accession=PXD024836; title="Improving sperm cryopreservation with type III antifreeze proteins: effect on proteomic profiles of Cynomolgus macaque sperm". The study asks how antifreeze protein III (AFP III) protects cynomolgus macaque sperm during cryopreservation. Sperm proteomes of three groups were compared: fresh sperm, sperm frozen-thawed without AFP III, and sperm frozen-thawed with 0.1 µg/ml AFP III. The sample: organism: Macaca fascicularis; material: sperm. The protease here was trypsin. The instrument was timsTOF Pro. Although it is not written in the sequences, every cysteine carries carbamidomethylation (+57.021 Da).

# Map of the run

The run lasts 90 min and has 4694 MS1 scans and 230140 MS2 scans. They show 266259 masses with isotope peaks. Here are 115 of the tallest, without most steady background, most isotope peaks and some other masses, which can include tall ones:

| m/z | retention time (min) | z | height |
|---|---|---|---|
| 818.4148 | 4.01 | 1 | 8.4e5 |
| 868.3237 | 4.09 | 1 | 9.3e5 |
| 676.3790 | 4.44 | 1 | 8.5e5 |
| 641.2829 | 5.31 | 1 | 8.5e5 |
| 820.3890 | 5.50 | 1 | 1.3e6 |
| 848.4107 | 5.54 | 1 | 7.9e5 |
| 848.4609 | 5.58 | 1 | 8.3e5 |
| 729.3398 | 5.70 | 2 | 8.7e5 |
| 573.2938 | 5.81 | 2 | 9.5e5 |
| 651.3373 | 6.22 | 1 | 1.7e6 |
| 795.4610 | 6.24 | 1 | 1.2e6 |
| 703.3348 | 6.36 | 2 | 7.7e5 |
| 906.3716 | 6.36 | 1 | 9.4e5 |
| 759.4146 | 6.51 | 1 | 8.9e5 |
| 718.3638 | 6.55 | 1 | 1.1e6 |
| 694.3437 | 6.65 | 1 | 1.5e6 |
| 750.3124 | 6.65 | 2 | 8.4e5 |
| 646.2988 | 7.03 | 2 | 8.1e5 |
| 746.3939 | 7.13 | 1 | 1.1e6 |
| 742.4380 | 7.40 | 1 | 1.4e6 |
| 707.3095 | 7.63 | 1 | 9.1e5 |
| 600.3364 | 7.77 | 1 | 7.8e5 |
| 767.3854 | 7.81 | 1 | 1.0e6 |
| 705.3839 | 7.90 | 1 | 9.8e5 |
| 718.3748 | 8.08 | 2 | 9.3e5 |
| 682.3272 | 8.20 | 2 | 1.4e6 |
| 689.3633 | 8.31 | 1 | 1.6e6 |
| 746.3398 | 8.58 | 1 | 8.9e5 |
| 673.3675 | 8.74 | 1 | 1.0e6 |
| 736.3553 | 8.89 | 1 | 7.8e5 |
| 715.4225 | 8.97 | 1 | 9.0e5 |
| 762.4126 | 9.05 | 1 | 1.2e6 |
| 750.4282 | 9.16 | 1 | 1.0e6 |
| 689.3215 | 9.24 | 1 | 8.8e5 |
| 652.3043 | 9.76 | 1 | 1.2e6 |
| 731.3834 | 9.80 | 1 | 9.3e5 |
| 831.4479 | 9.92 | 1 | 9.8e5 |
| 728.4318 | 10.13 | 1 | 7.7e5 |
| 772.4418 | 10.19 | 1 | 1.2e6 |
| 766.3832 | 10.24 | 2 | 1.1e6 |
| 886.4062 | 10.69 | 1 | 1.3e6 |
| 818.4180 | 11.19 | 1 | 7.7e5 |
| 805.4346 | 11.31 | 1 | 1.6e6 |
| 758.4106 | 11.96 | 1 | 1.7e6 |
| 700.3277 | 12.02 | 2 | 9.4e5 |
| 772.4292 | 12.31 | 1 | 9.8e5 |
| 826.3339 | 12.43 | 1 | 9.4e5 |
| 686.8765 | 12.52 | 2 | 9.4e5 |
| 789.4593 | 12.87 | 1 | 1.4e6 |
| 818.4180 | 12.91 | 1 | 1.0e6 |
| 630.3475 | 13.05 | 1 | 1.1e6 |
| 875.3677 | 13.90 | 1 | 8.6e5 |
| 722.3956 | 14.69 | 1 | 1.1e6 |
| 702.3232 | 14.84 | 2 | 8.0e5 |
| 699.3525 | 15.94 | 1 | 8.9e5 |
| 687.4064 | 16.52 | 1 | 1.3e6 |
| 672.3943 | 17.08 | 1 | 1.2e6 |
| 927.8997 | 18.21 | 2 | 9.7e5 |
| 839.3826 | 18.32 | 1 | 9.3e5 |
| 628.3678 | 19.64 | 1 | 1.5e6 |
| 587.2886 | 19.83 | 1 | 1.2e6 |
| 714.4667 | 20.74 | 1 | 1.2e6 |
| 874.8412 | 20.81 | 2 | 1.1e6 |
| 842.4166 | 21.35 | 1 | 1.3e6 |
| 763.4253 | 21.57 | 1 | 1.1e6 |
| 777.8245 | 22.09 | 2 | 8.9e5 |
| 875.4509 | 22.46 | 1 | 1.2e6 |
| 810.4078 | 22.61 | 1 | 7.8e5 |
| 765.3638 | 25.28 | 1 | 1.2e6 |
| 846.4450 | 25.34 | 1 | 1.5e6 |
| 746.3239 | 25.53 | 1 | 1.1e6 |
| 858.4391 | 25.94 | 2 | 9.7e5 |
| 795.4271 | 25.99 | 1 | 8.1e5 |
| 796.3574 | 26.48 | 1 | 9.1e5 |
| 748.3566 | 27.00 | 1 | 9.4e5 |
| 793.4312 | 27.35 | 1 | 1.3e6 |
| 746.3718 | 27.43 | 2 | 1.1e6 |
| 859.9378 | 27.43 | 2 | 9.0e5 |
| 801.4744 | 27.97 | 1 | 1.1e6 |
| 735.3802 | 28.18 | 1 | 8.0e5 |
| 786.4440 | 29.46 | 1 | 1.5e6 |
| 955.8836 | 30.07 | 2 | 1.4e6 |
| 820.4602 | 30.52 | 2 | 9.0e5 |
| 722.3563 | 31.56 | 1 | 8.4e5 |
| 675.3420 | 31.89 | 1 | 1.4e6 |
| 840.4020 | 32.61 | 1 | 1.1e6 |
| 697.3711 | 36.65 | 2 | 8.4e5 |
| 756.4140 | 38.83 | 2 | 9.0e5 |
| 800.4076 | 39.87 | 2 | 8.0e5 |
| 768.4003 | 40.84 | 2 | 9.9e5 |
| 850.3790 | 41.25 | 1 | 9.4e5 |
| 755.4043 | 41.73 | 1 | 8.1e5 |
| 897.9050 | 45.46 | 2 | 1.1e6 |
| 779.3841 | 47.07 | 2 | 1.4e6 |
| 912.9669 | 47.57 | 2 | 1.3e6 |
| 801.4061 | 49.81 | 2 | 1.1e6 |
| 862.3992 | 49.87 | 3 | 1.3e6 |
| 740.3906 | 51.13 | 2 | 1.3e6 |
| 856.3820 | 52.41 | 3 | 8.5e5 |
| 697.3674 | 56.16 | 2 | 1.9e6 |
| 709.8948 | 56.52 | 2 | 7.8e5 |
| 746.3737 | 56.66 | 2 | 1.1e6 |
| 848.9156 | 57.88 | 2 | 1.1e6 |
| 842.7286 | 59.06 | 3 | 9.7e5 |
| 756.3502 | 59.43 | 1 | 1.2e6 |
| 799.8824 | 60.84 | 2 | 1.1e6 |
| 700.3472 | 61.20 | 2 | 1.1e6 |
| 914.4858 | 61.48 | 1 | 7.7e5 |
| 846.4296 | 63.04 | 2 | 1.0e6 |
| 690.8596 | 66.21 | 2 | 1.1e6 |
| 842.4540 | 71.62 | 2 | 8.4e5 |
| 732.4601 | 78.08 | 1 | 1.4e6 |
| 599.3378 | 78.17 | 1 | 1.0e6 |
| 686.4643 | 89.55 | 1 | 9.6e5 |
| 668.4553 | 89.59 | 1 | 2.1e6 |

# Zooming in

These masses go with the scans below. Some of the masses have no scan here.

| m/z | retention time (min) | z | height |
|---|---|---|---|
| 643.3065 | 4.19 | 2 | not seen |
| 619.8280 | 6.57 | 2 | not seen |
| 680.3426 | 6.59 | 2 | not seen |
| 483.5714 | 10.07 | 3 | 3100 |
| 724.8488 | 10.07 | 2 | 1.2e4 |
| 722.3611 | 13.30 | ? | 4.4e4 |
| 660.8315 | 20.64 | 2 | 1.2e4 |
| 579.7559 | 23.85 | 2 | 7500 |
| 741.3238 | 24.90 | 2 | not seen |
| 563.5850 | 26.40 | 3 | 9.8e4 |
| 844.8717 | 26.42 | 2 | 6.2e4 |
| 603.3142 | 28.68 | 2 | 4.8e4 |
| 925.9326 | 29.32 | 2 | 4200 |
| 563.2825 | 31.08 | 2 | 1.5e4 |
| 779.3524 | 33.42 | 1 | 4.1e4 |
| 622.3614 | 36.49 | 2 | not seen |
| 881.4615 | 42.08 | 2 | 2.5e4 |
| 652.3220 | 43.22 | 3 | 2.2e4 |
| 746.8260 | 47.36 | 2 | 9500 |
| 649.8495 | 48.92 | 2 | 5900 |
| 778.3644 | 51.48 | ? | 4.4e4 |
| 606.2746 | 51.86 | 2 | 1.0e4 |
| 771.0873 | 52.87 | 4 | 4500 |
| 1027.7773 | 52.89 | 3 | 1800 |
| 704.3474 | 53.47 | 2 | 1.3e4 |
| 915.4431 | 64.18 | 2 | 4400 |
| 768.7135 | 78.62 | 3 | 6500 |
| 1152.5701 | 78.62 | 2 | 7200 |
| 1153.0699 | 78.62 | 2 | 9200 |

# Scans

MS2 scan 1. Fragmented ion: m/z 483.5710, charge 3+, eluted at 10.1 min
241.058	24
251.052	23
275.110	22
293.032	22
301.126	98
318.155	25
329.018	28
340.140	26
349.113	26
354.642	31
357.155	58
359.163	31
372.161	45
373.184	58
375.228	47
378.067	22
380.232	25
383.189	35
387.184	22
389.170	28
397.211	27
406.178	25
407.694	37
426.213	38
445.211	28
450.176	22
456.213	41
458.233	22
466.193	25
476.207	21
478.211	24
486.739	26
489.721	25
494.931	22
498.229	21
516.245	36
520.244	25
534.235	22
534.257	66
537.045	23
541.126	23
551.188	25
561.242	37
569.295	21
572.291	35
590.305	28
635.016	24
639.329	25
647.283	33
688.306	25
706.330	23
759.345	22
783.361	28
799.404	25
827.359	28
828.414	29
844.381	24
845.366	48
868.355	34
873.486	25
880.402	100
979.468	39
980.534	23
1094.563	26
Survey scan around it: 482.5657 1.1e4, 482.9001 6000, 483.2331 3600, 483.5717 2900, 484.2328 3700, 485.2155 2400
Call: CPVIVSSTAHYSK
Certainty: more likely than not, 75%
Close rivals: another sequence or form (less likely, 25%)
Fragment matches:
b3: 357.155
y3: 397.211
y4-H2O: 516.245
y4: 534.257
b5: 569.295
y6: 706.330
y8: 880.402
y9: 979.468

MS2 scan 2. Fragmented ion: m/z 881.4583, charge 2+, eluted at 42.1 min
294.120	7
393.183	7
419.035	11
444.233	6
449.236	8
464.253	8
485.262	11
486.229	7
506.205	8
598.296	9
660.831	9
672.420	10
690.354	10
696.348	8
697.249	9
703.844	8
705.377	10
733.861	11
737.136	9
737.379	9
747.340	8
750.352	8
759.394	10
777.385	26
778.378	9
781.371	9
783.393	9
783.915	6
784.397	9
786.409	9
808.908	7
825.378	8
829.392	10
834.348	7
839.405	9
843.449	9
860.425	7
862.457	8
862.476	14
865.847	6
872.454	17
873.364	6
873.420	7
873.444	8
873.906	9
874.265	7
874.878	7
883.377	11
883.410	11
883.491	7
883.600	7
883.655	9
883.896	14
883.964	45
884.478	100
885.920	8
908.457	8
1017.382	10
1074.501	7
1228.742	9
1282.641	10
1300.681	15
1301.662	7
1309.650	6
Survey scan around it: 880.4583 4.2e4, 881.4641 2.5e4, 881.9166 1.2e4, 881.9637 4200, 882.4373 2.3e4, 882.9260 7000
Call: PVHQPHSLVSEGFTVK
Certainty: about even, 60%
Close rivals: another sequence or form (about even, 40%)
Fragment matches:
b4-H2O: 444.233
b6: 696.348
y7-NH3: 750.352
b7: 783.393
precursor-H2O²⁺: 872.454
y12: 1300.681

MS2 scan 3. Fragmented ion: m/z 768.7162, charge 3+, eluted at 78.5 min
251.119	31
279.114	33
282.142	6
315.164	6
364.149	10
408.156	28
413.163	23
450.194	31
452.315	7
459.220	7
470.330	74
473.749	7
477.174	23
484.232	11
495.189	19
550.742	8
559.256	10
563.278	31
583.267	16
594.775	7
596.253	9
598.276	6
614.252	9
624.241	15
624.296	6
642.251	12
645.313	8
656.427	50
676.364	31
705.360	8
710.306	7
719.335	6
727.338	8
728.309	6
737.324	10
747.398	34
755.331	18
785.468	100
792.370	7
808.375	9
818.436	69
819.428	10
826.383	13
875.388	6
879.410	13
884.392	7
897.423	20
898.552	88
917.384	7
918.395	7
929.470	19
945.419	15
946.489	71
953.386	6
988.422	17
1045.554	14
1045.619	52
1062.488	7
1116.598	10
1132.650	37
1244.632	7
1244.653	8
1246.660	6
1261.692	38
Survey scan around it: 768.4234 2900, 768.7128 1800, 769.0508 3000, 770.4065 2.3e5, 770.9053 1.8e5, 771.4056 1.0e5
Call: SINPDEAVAYGAAVQAAILMGDK
Certainty: almost certain, 98%
Fragment matches:
y5²⁺: 282.142
b3: 315.164
internal PDEA: 413.163
y4: 450.194
y9²⁺: 473.749
y5: 563.278
internal PDEAVA: 583.267
y6: 676.364
y7: 747.398
b8-H2O: 808.375
y8: 818.436
b8: 826.383
b9-H2O: 879.410
b9: 897.423
y9-NH3: 929.470
y9: 946.489
y10: 1045.554
y11: 1116.598
y13: 1244.653

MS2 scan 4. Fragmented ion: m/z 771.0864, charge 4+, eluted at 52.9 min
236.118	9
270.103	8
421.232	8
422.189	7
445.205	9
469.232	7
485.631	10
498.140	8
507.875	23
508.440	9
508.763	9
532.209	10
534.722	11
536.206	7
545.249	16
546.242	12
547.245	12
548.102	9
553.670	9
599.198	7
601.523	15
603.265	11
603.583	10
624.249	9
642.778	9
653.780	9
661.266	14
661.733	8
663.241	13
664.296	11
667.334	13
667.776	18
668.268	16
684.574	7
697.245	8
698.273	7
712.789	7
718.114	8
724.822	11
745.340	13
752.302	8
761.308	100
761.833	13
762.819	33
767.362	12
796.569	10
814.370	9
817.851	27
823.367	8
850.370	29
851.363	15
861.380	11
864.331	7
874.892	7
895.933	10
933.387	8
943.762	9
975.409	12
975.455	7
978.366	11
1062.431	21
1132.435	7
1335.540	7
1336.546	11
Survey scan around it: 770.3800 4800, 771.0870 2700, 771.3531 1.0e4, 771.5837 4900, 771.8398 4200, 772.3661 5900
Call: SWFDKDAPEEEIIPDGYNDSLDTCHK
Certainty: highly likely, 90%
Fragment matches:
internal PDG: 270.103
y7-NH3²⁺: 422.189
y13³⁺: 507.875
b4: 536.206
y4: 545.249
b10²⁺: 603.265
b5: 664.296
b11²⁺: 667.776
y12²⁺: 712.789
y13-H2O²⁺: 752.302
y13²⁺: 761.308
y14²⁺: 817.851
b7: 850.370
y8: 975.409

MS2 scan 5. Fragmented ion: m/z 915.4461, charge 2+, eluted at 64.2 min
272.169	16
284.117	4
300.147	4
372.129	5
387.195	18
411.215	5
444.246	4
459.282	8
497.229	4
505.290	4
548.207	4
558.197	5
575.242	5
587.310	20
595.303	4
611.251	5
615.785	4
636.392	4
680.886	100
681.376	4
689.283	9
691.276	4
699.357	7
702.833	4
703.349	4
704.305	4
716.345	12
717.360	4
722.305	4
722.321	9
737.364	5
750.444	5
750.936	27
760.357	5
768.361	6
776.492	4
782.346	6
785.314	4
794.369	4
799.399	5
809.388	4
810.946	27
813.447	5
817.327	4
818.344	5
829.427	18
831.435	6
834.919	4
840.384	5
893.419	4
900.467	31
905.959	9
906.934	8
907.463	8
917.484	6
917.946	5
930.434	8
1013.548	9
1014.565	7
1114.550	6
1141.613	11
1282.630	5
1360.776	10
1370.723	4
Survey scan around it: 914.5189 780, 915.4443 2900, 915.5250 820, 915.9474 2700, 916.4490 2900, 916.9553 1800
Call: AACSADLQLALESLDPR
Certainty: almost certain, 99%
Fragment matches:
y2: 272.169
b4-H2O: 372.129
y3: 387.195
b6-H2O: 558.197
y5: 587.310
b7: 689.283
y6: 716.345
b8: 817.327
y7: 829.427
y8: 900.467
precursor-NH3²⁺: 906.934
b9: 930.434
y9: 1013.548
b11: 1114.550
y10: 1141.613

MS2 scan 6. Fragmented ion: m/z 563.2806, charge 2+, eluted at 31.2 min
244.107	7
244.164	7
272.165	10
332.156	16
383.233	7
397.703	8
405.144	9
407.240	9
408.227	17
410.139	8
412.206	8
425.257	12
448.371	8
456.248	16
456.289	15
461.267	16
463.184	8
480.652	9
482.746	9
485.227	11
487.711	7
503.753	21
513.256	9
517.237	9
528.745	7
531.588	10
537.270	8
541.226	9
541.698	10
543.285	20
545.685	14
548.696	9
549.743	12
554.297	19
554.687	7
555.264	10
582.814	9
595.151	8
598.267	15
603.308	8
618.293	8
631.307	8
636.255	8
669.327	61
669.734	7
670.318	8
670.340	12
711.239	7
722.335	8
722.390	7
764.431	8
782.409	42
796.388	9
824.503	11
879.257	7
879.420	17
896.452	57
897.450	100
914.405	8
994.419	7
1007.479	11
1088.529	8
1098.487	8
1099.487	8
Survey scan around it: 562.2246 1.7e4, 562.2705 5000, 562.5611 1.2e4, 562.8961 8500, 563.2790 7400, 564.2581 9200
Call: TQNIDELHR
Certainty: almost certain, 99%
Fragment matches:
y3-NH3: 408.227
y3: 425.257
y8-H2O²⁺: 503.753
y4-NH3: 537.270
y4: 554.297
y5: 669.327
y6: 782.409
y7-NH3: 879.420
y7: 896.452
y8-NH3: 1007.479

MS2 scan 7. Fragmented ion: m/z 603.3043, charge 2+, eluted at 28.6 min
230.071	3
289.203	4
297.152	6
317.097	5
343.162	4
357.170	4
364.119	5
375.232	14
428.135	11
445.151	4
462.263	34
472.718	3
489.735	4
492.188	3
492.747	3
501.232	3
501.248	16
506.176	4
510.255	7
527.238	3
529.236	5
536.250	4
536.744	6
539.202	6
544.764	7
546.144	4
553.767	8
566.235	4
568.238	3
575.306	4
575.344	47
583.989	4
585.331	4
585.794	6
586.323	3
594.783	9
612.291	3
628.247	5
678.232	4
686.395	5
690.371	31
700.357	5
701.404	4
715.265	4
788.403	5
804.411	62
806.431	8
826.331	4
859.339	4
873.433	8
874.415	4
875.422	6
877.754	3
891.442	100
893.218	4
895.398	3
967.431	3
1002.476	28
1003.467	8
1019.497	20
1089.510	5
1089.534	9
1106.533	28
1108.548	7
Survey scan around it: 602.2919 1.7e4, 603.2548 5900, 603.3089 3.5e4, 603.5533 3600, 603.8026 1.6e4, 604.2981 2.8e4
Call: VSQSNDLSSLR
Certainty: almost certain, 99%
Fragment matches:
b3-H2O: 297.152
y3: 375.232
y4: 462.263
y9-H2O²⁺: 501.248
y9²⁺: 510.255
y10-H2O²⁺: 544.764
y10²⁺: 553.767
y5: 575.344
y6: 690.371
y7: 804.411
y8-H2O: 873.433
y8-NH3: 874.415
y8: 891.442
y9-NH3: 1002.476
y9: 1019.497
y10-NH3: 1089.510
y10: 1106.533

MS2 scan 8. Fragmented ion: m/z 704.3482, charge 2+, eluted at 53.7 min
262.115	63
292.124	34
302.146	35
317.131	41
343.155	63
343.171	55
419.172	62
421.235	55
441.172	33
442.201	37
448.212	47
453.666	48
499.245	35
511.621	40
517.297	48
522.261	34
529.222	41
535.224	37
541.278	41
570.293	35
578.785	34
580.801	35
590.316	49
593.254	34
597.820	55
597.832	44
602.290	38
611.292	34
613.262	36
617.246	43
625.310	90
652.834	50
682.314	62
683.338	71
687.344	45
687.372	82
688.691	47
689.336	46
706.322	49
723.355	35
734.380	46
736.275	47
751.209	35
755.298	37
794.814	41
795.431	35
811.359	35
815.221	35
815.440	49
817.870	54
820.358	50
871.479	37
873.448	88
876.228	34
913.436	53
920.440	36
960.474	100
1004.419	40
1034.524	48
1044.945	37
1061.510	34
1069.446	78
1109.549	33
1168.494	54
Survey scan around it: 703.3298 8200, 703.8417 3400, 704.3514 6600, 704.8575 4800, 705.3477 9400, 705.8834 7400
Call: SVNFSWVNLGER
Certainty: more likely than not, 65%
Close rivals: another sequence or form (less likely, 35%)
Fragment matches:
y3-H2O: 343.171
b4: 448.212
y5-H2O: 570.293
y10-H2O²⁺: 602.290
y10²⁺: 611.292
y6: 687.372
y7: 873.448
y8: 960.474

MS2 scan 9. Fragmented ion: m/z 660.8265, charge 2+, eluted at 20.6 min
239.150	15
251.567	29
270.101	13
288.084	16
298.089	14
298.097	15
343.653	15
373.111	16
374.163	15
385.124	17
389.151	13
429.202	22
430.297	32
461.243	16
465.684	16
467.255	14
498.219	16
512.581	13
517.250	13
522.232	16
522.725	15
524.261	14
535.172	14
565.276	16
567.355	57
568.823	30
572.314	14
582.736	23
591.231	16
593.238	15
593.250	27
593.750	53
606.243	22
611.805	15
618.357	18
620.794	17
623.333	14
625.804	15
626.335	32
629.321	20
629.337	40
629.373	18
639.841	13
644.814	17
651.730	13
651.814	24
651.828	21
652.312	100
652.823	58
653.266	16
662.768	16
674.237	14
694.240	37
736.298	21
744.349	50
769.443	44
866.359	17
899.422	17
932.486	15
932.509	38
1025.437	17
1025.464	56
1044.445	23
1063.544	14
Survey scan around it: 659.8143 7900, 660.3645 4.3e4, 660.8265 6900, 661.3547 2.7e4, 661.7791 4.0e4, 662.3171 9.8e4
Call: QEMYTTHGLIK
Certainty: almost certain, 99%
Fragment matches:
b3: 389.151
y4: 430.297
b8-H2O²⁺: 465.684
b9-H2O²⁺: 522.232
b9-NH3²⁺: 522.725
b4-NH3: 535.172
y5: 567.355
precursor-H2O²⁺: 651.828
precursor-NH3²⁺: 652.312
b5: 653.266
b6-H2O: 736.298
y7: 769.443
y8: 932.509
b9-NH3: 1044.445
y9: 1063.544

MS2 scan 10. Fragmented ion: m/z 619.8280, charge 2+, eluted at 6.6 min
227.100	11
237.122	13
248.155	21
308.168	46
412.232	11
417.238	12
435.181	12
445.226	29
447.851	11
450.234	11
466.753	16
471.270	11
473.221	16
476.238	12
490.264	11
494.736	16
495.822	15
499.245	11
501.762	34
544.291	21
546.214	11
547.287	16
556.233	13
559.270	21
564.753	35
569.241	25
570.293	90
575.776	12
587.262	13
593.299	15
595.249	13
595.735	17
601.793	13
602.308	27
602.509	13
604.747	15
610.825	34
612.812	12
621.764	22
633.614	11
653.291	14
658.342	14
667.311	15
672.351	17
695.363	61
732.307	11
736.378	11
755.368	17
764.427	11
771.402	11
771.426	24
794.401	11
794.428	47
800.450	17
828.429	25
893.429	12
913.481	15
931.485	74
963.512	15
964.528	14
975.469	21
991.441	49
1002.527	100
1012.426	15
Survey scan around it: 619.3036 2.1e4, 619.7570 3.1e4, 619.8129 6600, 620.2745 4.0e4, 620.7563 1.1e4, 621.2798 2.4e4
Call: VHAHVNLGYTK
Certainty: almost certain, 99%
Fragment matches:
y2: 248.155
b3: 308.168
b4: 445.226
y4-H2O: 450.234
y9²⁺: 501.762
b5: 544.291
y10²⁺: 570.293
precursor-H2O²⁺: 610.825
b6: 658.342
y6: 695.363
b7: 771.426
y7: 794.428
b8: 828.429
y8-H2O: 913.481
y8: 931.485
y9: 1002.527

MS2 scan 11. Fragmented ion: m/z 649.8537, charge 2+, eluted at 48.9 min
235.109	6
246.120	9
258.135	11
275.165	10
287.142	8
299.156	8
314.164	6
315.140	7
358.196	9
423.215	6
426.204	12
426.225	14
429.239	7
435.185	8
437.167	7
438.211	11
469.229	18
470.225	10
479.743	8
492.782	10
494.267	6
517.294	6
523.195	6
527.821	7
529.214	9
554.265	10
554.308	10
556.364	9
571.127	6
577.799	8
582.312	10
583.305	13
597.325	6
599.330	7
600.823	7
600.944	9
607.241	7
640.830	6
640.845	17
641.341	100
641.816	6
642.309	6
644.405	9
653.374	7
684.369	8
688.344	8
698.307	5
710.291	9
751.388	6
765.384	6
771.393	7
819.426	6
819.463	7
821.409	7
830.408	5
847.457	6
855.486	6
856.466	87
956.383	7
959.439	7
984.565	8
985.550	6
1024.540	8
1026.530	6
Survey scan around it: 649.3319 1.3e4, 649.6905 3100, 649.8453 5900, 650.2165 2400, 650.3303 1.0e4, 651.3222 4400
Call: QWKPIEELQK
Certainty: almost certain, 98%
Fragment matches:
y2: 275.165
a2: 287.142
b2: 315.140
b3-NH3: 426.204
internal PIEE: 469.229
y8²⁺: 492.782
y4: 517.294
internal PIEEL: 582.312
precursor-H2O²⁺: 640.845
precursor-NH3²⁺: 641.341
b5: 653.374
b6-NH3: 765.384
y7: 856.466
y8: 984.565
b8: 1024.540

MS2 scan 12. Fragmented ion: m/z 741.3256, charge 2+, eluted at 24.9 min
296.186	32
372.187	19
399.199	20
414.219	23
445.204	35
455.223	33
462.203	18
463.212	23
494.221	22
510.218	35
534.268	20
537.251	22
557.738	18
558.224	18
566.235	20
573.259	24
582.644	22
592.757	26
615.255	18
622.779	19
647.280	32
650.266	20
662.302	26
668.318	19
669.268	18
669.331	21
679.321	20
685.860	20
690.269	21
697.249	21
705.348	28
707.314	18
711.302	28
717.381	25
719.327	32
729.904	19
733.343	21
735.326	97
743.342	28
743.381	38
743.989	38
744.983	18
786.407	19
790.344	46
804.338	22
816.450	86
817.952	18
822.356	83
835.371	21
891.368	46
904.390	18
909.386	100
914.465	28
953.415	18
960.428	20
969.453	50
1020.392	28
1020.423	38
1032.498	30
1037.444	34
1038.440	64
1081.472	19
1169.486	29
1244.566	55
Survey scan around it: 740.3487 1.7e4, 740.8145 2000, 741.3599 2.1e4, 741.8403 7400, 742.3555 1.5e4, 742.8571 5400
Call: [Glu->pyro-Glu]-EVSFQSSGESEWK
Certainty: more likely than not, 70%
Close rivals: another sequence or form (less likely, 30%)
Fragment matches:
b4: 445.204
y9-H2O²⁺: 510.218
b5: 573.259
y10²⁺: 592.757
y6: 735.326
b8: 804.338
y7: 822.356
y8-H2O: 891.368
y8: 909.386
b10: 1020.423
y9: 1037.444

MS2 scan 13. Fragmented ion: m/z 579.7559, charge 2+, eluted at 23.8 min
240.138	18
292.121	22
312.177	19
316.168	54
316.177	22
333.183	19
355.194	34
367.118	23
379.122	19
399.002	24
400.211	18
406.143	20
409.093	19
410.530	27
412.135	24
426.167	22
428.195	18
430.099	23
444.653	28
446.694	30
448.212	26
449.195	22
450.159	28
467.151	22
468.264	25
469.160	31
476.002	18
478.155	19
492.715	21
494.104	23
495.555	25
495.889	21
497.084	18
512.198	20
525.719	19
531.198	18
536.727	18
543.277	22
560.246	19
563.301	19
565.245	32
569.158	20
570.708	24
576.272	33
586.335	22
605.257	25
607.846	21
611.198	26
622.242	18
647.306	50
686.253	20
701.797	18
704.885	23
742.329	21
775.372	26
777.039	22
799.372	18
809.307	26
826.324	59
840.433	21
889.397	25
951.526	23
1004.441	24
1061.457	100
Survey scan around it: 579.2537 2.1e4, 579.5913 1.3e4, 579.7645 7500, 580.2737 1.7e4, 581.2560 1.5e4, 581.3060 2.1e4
Call: PGDNQAQDWK
Certainty: almost certain, 99%
Fragment matches:
y2-NH3: 316.168
y2: 333.183
b4-NH3: 367.118
y3: 448.212
b5: 512.198
b6-H2O: 565.245
y4: 576.272
y5: 647.306
y6: 775.372
b8-NH3: 809.307
b8: 826.324
y7: 889.397
y8: 1004.441
y9: 1061.457

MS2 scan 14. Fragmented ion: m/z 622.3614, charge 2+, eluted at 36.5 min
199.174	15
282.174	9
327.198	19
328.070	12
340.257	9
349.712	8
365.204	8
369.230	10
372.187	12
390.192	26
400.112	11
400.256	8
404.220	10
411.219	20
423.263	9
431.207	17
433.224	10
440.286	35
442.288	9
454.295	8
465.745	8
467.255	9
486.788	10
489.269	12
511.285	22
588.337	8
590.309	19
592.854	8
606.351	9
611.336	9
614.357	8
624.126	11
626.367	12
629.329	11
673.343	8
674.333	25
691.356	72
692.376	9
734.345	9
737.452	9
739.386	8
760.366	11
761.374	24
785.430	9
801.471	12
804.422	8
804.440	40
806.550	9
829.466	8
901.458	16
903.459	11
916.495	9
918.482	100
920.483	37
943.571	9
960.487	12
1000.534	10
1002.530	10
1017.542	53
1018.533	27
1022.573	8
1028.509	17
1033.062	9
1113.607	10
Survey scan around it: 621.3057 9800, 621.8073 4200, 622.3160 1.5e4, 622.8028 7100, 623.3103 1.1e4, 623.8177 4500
Call: ILVNLTTVENK
Certainty: almost certain, 99%
Fragment matches:
internal LVN: 327.198
y3-H2O: 372.187
y3: 390.192
b4-NH3: 423.263
internal TTVE: 431.207
b4: 440.286
y4: 489.269
y5: 590.309
y6-H2O: 673.343
y6-NH3: 674.333
y6: 691.356
b7-H2O: 737.452
y7: 804.440
y8-NH3: 901.458
y8: 918.482
y9-NH3: 1000.534
y9: 1017.542
y10-NH3: 1113.607

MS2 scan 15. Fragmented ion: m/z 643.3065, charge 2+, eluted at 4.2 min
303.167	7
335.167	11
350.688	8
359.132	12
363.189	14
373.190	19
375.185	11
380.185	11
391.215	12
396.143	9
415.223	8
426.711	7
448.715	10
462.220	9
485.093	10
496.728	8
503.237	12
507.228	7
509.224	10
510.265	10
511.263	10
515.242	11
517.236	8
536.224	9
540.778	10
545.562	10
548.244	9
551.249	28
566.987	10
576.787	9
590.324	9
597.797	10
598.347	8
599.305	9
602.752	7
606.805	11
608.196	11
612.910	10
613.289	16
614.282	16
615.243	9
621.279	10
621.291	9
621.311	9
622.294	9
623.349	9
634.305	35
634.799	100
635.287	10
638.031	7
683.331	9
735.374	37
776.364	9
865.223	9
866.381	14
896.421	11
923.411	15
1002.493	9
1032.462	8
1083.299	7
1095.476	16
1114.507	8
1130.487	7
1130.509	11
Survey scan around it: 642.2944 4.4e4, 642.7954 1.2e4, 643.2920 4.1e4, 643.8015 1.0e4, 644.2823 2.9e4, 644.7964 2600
Call: RPHCPQFSTR
Certainty: almost certain, 98%
Fragment matches:
b3: 391.215
b7²⁺: 462.220
b8-H2O²⁺: 496.728
y4: 510.265
b4: 551.249
y5-NH3: 621.291
precursor-H2O²⁺: 634.305
precursor-NH3²⁺: 634.799
y6: 735.374
b6: 776.364
y8: 1032.462

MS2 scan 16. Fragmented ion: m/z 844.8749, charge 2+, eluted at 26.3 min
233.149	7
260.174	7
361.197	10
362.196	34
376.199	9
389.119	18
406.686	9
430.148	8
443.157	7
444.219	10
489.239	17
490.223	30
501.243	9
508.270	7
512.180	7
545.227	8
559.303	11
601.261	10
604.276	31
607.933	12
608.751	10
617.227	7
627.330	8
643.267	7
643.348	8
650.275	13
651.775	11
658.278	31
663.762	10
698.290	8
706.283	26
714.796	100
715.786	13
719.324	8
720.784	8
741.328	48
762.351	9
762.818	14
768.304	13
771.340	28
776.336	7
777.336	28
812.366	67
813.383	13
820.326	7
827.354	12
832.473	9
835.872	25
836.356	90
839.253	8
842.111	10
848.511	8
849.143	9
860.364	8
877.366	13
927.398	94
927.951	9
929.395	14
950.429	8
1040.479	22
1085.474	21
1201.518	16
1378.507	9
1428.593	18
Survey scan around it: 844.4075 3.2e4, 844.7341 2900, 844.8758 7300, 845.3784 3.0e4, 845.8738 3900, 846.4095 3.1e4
Call: FINNCLDAHNEWR
Certainty: almost certain, 99%
Fragment matches:
y2: 361.197
internal NNC: 389.119
y6²⁺: 406.686
b4: 489.239
y4: 604.276
y11-NH3²⁺: 706.283
y11²⁺: 714.796
y5: 741.328
b6: 762.351
y12-NH3²⁺: 762.818
y12²⁺: 771.340
y6: 812.366
precursor-H2O²⁺: 835.872
precursor-NH3²⁺: 836.356
b7-NH3: 860.364
b7: 877.366
y7: 927.398
y8: 1040.479
b9: 1085.474
y11: 1428.593

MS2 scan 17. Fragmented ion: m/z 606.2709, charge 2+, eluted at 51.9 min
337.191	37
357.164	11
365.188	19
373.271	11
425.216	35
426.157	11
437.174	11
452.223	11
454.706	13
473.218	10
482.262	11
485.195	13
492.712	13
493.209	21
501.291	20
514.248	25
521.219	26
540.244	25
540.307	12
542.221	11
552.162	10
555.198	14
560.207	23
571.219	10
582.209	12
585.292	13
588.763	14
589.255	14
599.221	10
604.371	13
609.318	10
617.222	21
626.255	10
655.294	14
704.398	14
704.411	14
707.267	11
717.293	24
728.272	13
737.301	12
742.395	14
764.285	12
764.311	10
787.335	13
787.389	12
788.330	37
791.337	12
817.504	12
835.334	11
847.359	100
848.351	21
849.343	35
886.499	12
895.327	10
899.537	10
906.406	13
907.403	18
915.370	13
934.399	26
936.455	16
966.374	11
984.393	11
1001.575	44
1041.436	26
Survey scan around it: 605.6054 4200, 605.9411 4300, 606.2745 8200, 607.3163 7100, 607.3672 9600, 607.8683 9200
Call: AVGHGSYDFMK
Certainty: almost certain, 99%
Fragment matches:
b4: 365.188
y3: 425.216
y8²⁺: 492.712
y9²⁺: 521.219
y4: 540.244
b8: 787.335
y7: 847.359
a9: 906.406
b9: 934.399
y9: 1041.436

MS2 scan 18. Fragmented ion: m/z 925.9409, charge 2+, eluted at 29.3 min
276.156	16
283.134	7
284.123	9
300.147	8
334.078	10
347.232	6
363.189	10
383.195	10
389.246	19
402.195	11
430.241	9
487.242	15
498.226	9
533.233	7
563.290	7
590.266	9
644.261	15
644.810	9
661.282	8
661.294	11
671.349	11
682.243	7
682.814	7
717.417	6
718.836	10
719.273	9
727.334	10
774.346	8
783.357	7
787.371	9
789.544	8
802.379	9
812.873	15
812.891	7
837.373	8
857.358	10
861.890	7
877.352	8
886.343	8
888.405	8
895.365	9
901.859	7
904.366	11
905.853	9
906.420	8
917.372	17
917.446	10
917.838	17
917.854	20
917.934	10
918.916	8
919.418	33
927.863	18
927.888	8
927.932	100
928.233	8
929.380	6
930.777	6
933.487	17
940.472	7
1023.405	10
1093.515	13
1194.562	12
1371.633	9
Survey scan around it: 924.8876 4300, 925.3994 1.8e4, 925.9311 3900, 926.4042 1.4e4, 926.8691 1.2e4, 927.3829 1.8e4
Call: KLGDNCVFAPADVTSEK
Certainty: highly likely, 90%
Fragment matches:
y2: 276.156
y3: 363.189
b12²⁺: 644.810
y6-NH3: 661.294
b7: 787.371
y16²⁺: 861.890
y9: 917.446

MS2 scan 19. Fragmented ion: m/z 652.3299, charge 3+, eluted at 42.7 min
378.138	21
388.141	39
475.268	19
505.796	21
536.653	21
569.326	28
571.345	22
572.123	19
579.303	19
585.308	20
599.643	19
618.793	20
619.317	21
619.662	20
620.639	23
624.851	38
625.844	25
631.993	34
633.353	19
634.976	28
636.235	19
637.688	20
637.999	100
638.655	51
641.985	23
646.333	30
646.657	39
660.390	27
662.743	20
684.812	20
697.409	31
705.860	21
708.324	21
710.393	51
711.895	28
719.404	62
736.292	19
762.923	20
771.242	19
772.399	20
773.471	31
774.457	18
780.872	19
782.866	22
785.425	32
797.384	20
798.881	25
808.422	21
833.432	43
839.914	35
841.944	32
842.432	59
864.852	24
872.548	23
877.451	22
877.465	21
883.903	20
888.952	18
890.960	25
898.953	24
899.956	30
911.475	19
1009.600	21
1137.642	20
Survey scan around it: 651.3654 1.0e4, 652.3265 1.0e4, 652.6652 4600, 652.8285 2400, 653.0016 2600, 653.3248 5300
Call: GTNDMK[Carbamyl]QQHVIETLIGK
Certainty: more likely than not, 80%
Close rivals: another sequence or form (less likely, 20%)
Fragment matches:
b4: 388.141
y10²⁺: 569.326
y15³⁺: 599.643
y11-NH3²⁺: 624.851
y11²⁺: 633.353
precursor-H2O³⁺: 646.333
precursor-NH3³⁺: 646.657
y6: 660.390
y12-NH3²⁺: 710.393
y7: 773.471
y14-NH3²⁺: 833.432
y14²⁺: 841.944
y8: 872.548
y15²⁺: 898.953
y9: 1009.600
y10: 1137.642

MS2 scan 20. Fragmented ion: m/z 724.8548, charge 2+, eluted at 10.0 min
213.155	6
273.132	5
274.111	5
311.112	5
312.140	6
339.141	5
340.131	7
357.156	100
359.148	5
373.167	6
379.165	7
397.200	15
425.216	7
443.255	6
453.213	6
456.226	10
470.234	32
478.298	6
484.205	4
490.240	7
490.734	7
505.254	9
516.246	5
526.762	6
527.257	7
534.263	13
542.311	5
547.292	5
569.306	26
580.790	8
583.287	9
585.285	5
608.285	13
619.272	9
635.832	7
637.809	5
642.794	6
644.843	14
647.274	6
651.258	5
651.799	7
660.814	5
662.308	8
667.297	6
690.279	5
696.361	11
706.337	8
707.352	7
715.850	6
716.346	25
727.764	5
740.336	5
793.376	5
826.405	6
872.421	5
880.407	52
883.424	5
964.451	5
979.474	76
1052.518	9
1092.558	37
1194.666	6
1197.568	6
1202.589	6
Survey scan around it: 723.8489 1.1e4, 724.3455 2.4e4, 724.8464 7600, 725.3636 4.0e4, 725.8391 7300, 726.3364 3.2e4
Call: CPVIVSSTAHYSK
Certainty: almost certain, 99%
Fragment matches:
b3: 357.156
y3: 397.200
b4: 470.234
y9²⁺: 490.240
y4-H2O: 516.246
b10²⁺: 526.762
y4: 534.263
b5: 569.306
b11²⁺: 608.285
y12-H2O²⁺: 635.832
b12-H2O²⁺: 642.794
y12²⁺: 644.843
b12²⁺: 651.799
precursor-H2O²⁺: 715.850
precursor-NH3²⁺: 716.346
y7: 793.376
b8-H2O: 826.405
y8: 880.407
y9: 979.474
b10: 1052.518
y10: 1092.558
b11-H2O: 1197.568

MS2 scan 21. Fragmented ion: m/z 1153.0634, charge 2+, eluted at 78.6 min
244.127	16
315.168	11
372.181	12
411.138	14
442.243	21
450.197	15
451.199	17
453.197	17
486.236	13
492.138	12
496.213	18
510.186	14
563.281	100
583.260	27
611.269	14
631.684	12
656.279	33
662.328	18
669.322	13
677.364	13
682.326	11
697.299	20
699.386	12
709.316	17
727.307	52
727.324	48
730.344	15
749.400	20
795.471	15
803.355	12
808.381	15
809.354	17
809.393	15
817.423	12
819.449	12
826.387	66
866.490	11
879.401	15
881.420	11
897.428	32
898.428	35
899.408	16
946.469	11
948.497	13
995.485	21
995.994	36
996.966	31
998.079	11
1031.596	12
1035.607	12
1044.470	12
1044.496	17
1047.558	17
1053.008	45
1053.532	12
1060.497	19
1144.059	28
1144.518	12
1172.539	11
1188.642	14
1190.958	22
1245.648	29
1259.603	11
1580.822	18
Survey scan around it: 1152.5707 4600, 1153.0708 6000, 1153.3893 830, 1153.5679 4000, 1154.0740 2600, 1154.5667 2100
Relative to scan 3, the neutral mass is about 0.99 Da heavier. The peaks in common include that scan's b3, b8, b9, y4 and y5. Moved by the same mass: that scan's y13 to 1245.648.
Call: SINPDEAVAYGAAVQ[Deamidated]AAILMGDK
Certainty: highly likely, 85%
Close rivals: another sequence or form (less likely, 15%)
Fragment matches:
y2-H2O: 244.127
b3: 315.168
y4: 450.197
y5: 563.281
b6: 656.279
b7-H2O: 709.316
b7: 727.324
b8-H2O: 808.381
b8-NH3: 809.354
b8: 826.387
b9: 897.428
b9 iso1: 898.428
y20²⁺: 995.994
y21-NH3²⁺: 1044.496
y21²⁺: 1053.008
b10: 1060.497
precursor-H2O²⁺: 1144.059
y12: 1188.642
y13: 1245.648
b13: 1259.603

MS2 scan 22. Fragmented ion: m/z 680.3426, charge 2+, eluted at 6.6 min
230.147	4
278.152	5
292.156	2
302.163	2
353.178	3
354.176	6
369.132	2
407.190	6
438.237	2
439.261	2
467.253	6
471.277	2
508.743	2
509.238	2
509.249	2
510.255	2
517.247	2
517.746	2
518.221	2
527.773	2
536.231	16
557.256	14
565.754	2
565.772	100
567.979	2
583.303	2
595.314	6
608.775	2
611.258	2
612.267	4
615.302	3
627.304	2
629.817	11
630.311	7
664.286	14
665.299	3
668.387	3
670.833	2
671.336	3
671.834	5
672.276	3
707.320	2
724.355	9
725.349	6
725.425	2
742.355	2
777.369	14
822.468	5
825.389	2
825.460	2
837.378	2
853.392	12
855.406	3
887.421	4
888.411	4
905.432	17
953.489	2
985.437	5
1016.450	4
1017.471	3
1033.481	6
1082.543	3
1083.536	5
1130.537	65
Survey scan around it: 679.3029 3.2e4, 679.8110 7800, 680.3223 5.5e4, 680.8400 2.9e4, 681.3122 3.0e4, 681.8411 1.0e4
Call: TKPQQLQEEMK
Certainty: almost certain, 99%
Fragment matches:
b2: 230.147
y2: 278.152
b5²⁺: 292.156
y3: 407.190
internal PQQL: 467.253
y8²⁺: 517.247
y8²⁺ iso1: 517.746
y4-H2O: 518.221
y4: 536.231
y9-NH3²⁺: 557.256
y9²⁺: 565.772
internal PQQLQ: 595.314
y10²⁺: 629.817
y5: 664.286
precursor-H2O²⁺: 671.336
precursor-NH3²⁺: 671.834
internal PQQLQE: 724.355
y6: 777.369
y7-H2O: 887.421
y7-NH3: 888.411
y7: 905.432
b8: 953.489
y8-NH3: 1016.450
y8: 1033.481
b9: 1082.543
y9: 1130.537

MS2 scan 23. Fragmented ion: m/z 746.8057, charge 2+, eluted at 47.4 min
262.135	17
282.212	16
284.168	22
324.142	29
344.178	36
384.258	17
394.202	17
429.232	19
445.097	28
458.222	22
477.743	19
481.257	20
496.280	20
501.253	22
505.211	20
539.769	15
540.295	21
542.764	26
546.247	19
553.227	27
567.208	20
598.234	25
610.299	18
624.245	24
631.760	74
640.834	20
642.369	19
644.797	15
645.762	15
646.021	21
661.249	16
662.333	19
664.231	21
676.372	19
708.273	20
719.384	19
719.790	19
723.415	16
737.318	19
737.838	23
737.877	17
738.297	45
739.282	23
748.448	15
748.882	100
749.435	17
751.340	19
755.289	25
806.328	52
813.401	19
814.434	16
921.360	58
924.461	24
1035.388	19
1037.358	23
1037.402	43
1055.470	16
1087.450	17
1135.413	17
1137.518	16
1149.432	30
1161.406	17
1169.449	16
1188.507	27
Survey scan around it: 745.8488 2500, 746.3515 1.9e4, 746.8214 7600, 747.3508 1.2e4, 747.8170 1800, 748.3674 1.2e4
Call: TELNNDMEMMHK
Certainty: almost certain, 99%
Fragment matches:
y2: 284.168
b3: 344.178
b4: 458.222
y4: 546.247
y10²⁺: 631.760
precursor-NH3²⁺: 738.297
y6: 806.328
y7: 921.360
y8: 1035.388
y9: 1149.432

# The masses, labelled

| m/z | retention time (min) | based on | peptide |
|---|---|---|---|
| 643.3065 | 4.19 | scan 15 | RPHCPQFSTR |
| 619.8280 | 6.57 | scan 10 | VHAHVNLGYTK |
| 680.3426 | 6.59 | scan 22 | TKPQQLQEEMK |
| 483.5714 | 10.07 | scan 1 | CPVIVSSTAHYSK (uncertain) |
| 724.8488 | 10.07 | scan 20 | CPVIVSSTAHYSK |
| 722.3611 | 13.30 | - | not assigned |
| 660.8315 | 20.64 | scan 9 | QEMYTTHGLIK |
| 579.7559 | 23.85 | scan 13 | PGDNQAQDWK |
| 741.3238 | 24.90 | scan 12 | [Glu->pyro-Glu]-EVSFQSSGESEWK (uncertain) |
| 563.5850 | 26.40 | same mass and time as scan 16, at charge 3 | FINNCLDAHNEWR |
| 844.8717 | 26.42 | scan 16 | FINNCLDAHNEWR |
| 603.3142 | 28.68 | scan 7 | VSQSNDLSSLR |
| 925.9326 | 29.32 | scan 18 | KLGDNCVFAPADVTSEK |
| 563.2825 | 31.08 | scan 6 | TQNIDELHR |
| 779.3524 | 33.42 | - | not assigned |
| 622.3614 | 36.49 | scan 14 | ILVNLTTVENK |
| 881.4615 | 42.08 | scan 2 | PVHQPHSLVSEGFTVK (uncertain) |
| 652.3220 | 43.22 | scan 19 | GTNDMK[Carbamyl]QQHVIETLIGK (uncertain) |
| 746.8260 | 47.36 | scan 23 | TELNNDMEMMHK |
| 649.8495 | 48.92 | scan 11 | QWKPIEELQK |
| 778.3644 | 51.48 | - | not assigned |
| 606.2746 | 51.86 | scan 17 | AVGHGSYDFMK |
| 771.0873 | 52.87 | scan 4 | SWFDKDAPEEEIIPDGYNDSLDTCHK |
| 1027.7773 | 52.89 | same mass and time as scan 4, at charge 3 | SWFDKDAPEEEIIPDGYNDSLDTCHK |
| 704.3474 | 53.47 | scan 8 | SVNFSWVNLGER (uncertain) |
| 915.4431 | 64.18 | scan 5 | AACSADLQLALESLDPR |
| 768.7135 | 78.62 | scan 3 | SINPDEAVAYGAAVQAAILMGDK |
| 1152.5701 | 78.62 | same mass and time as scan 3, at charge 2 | SINPDEAVAYGAAVQAAILMGDK |
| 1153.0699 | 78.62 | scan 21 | SINPDEAVAYGAAVQ[Deamidated]AAILMGDK |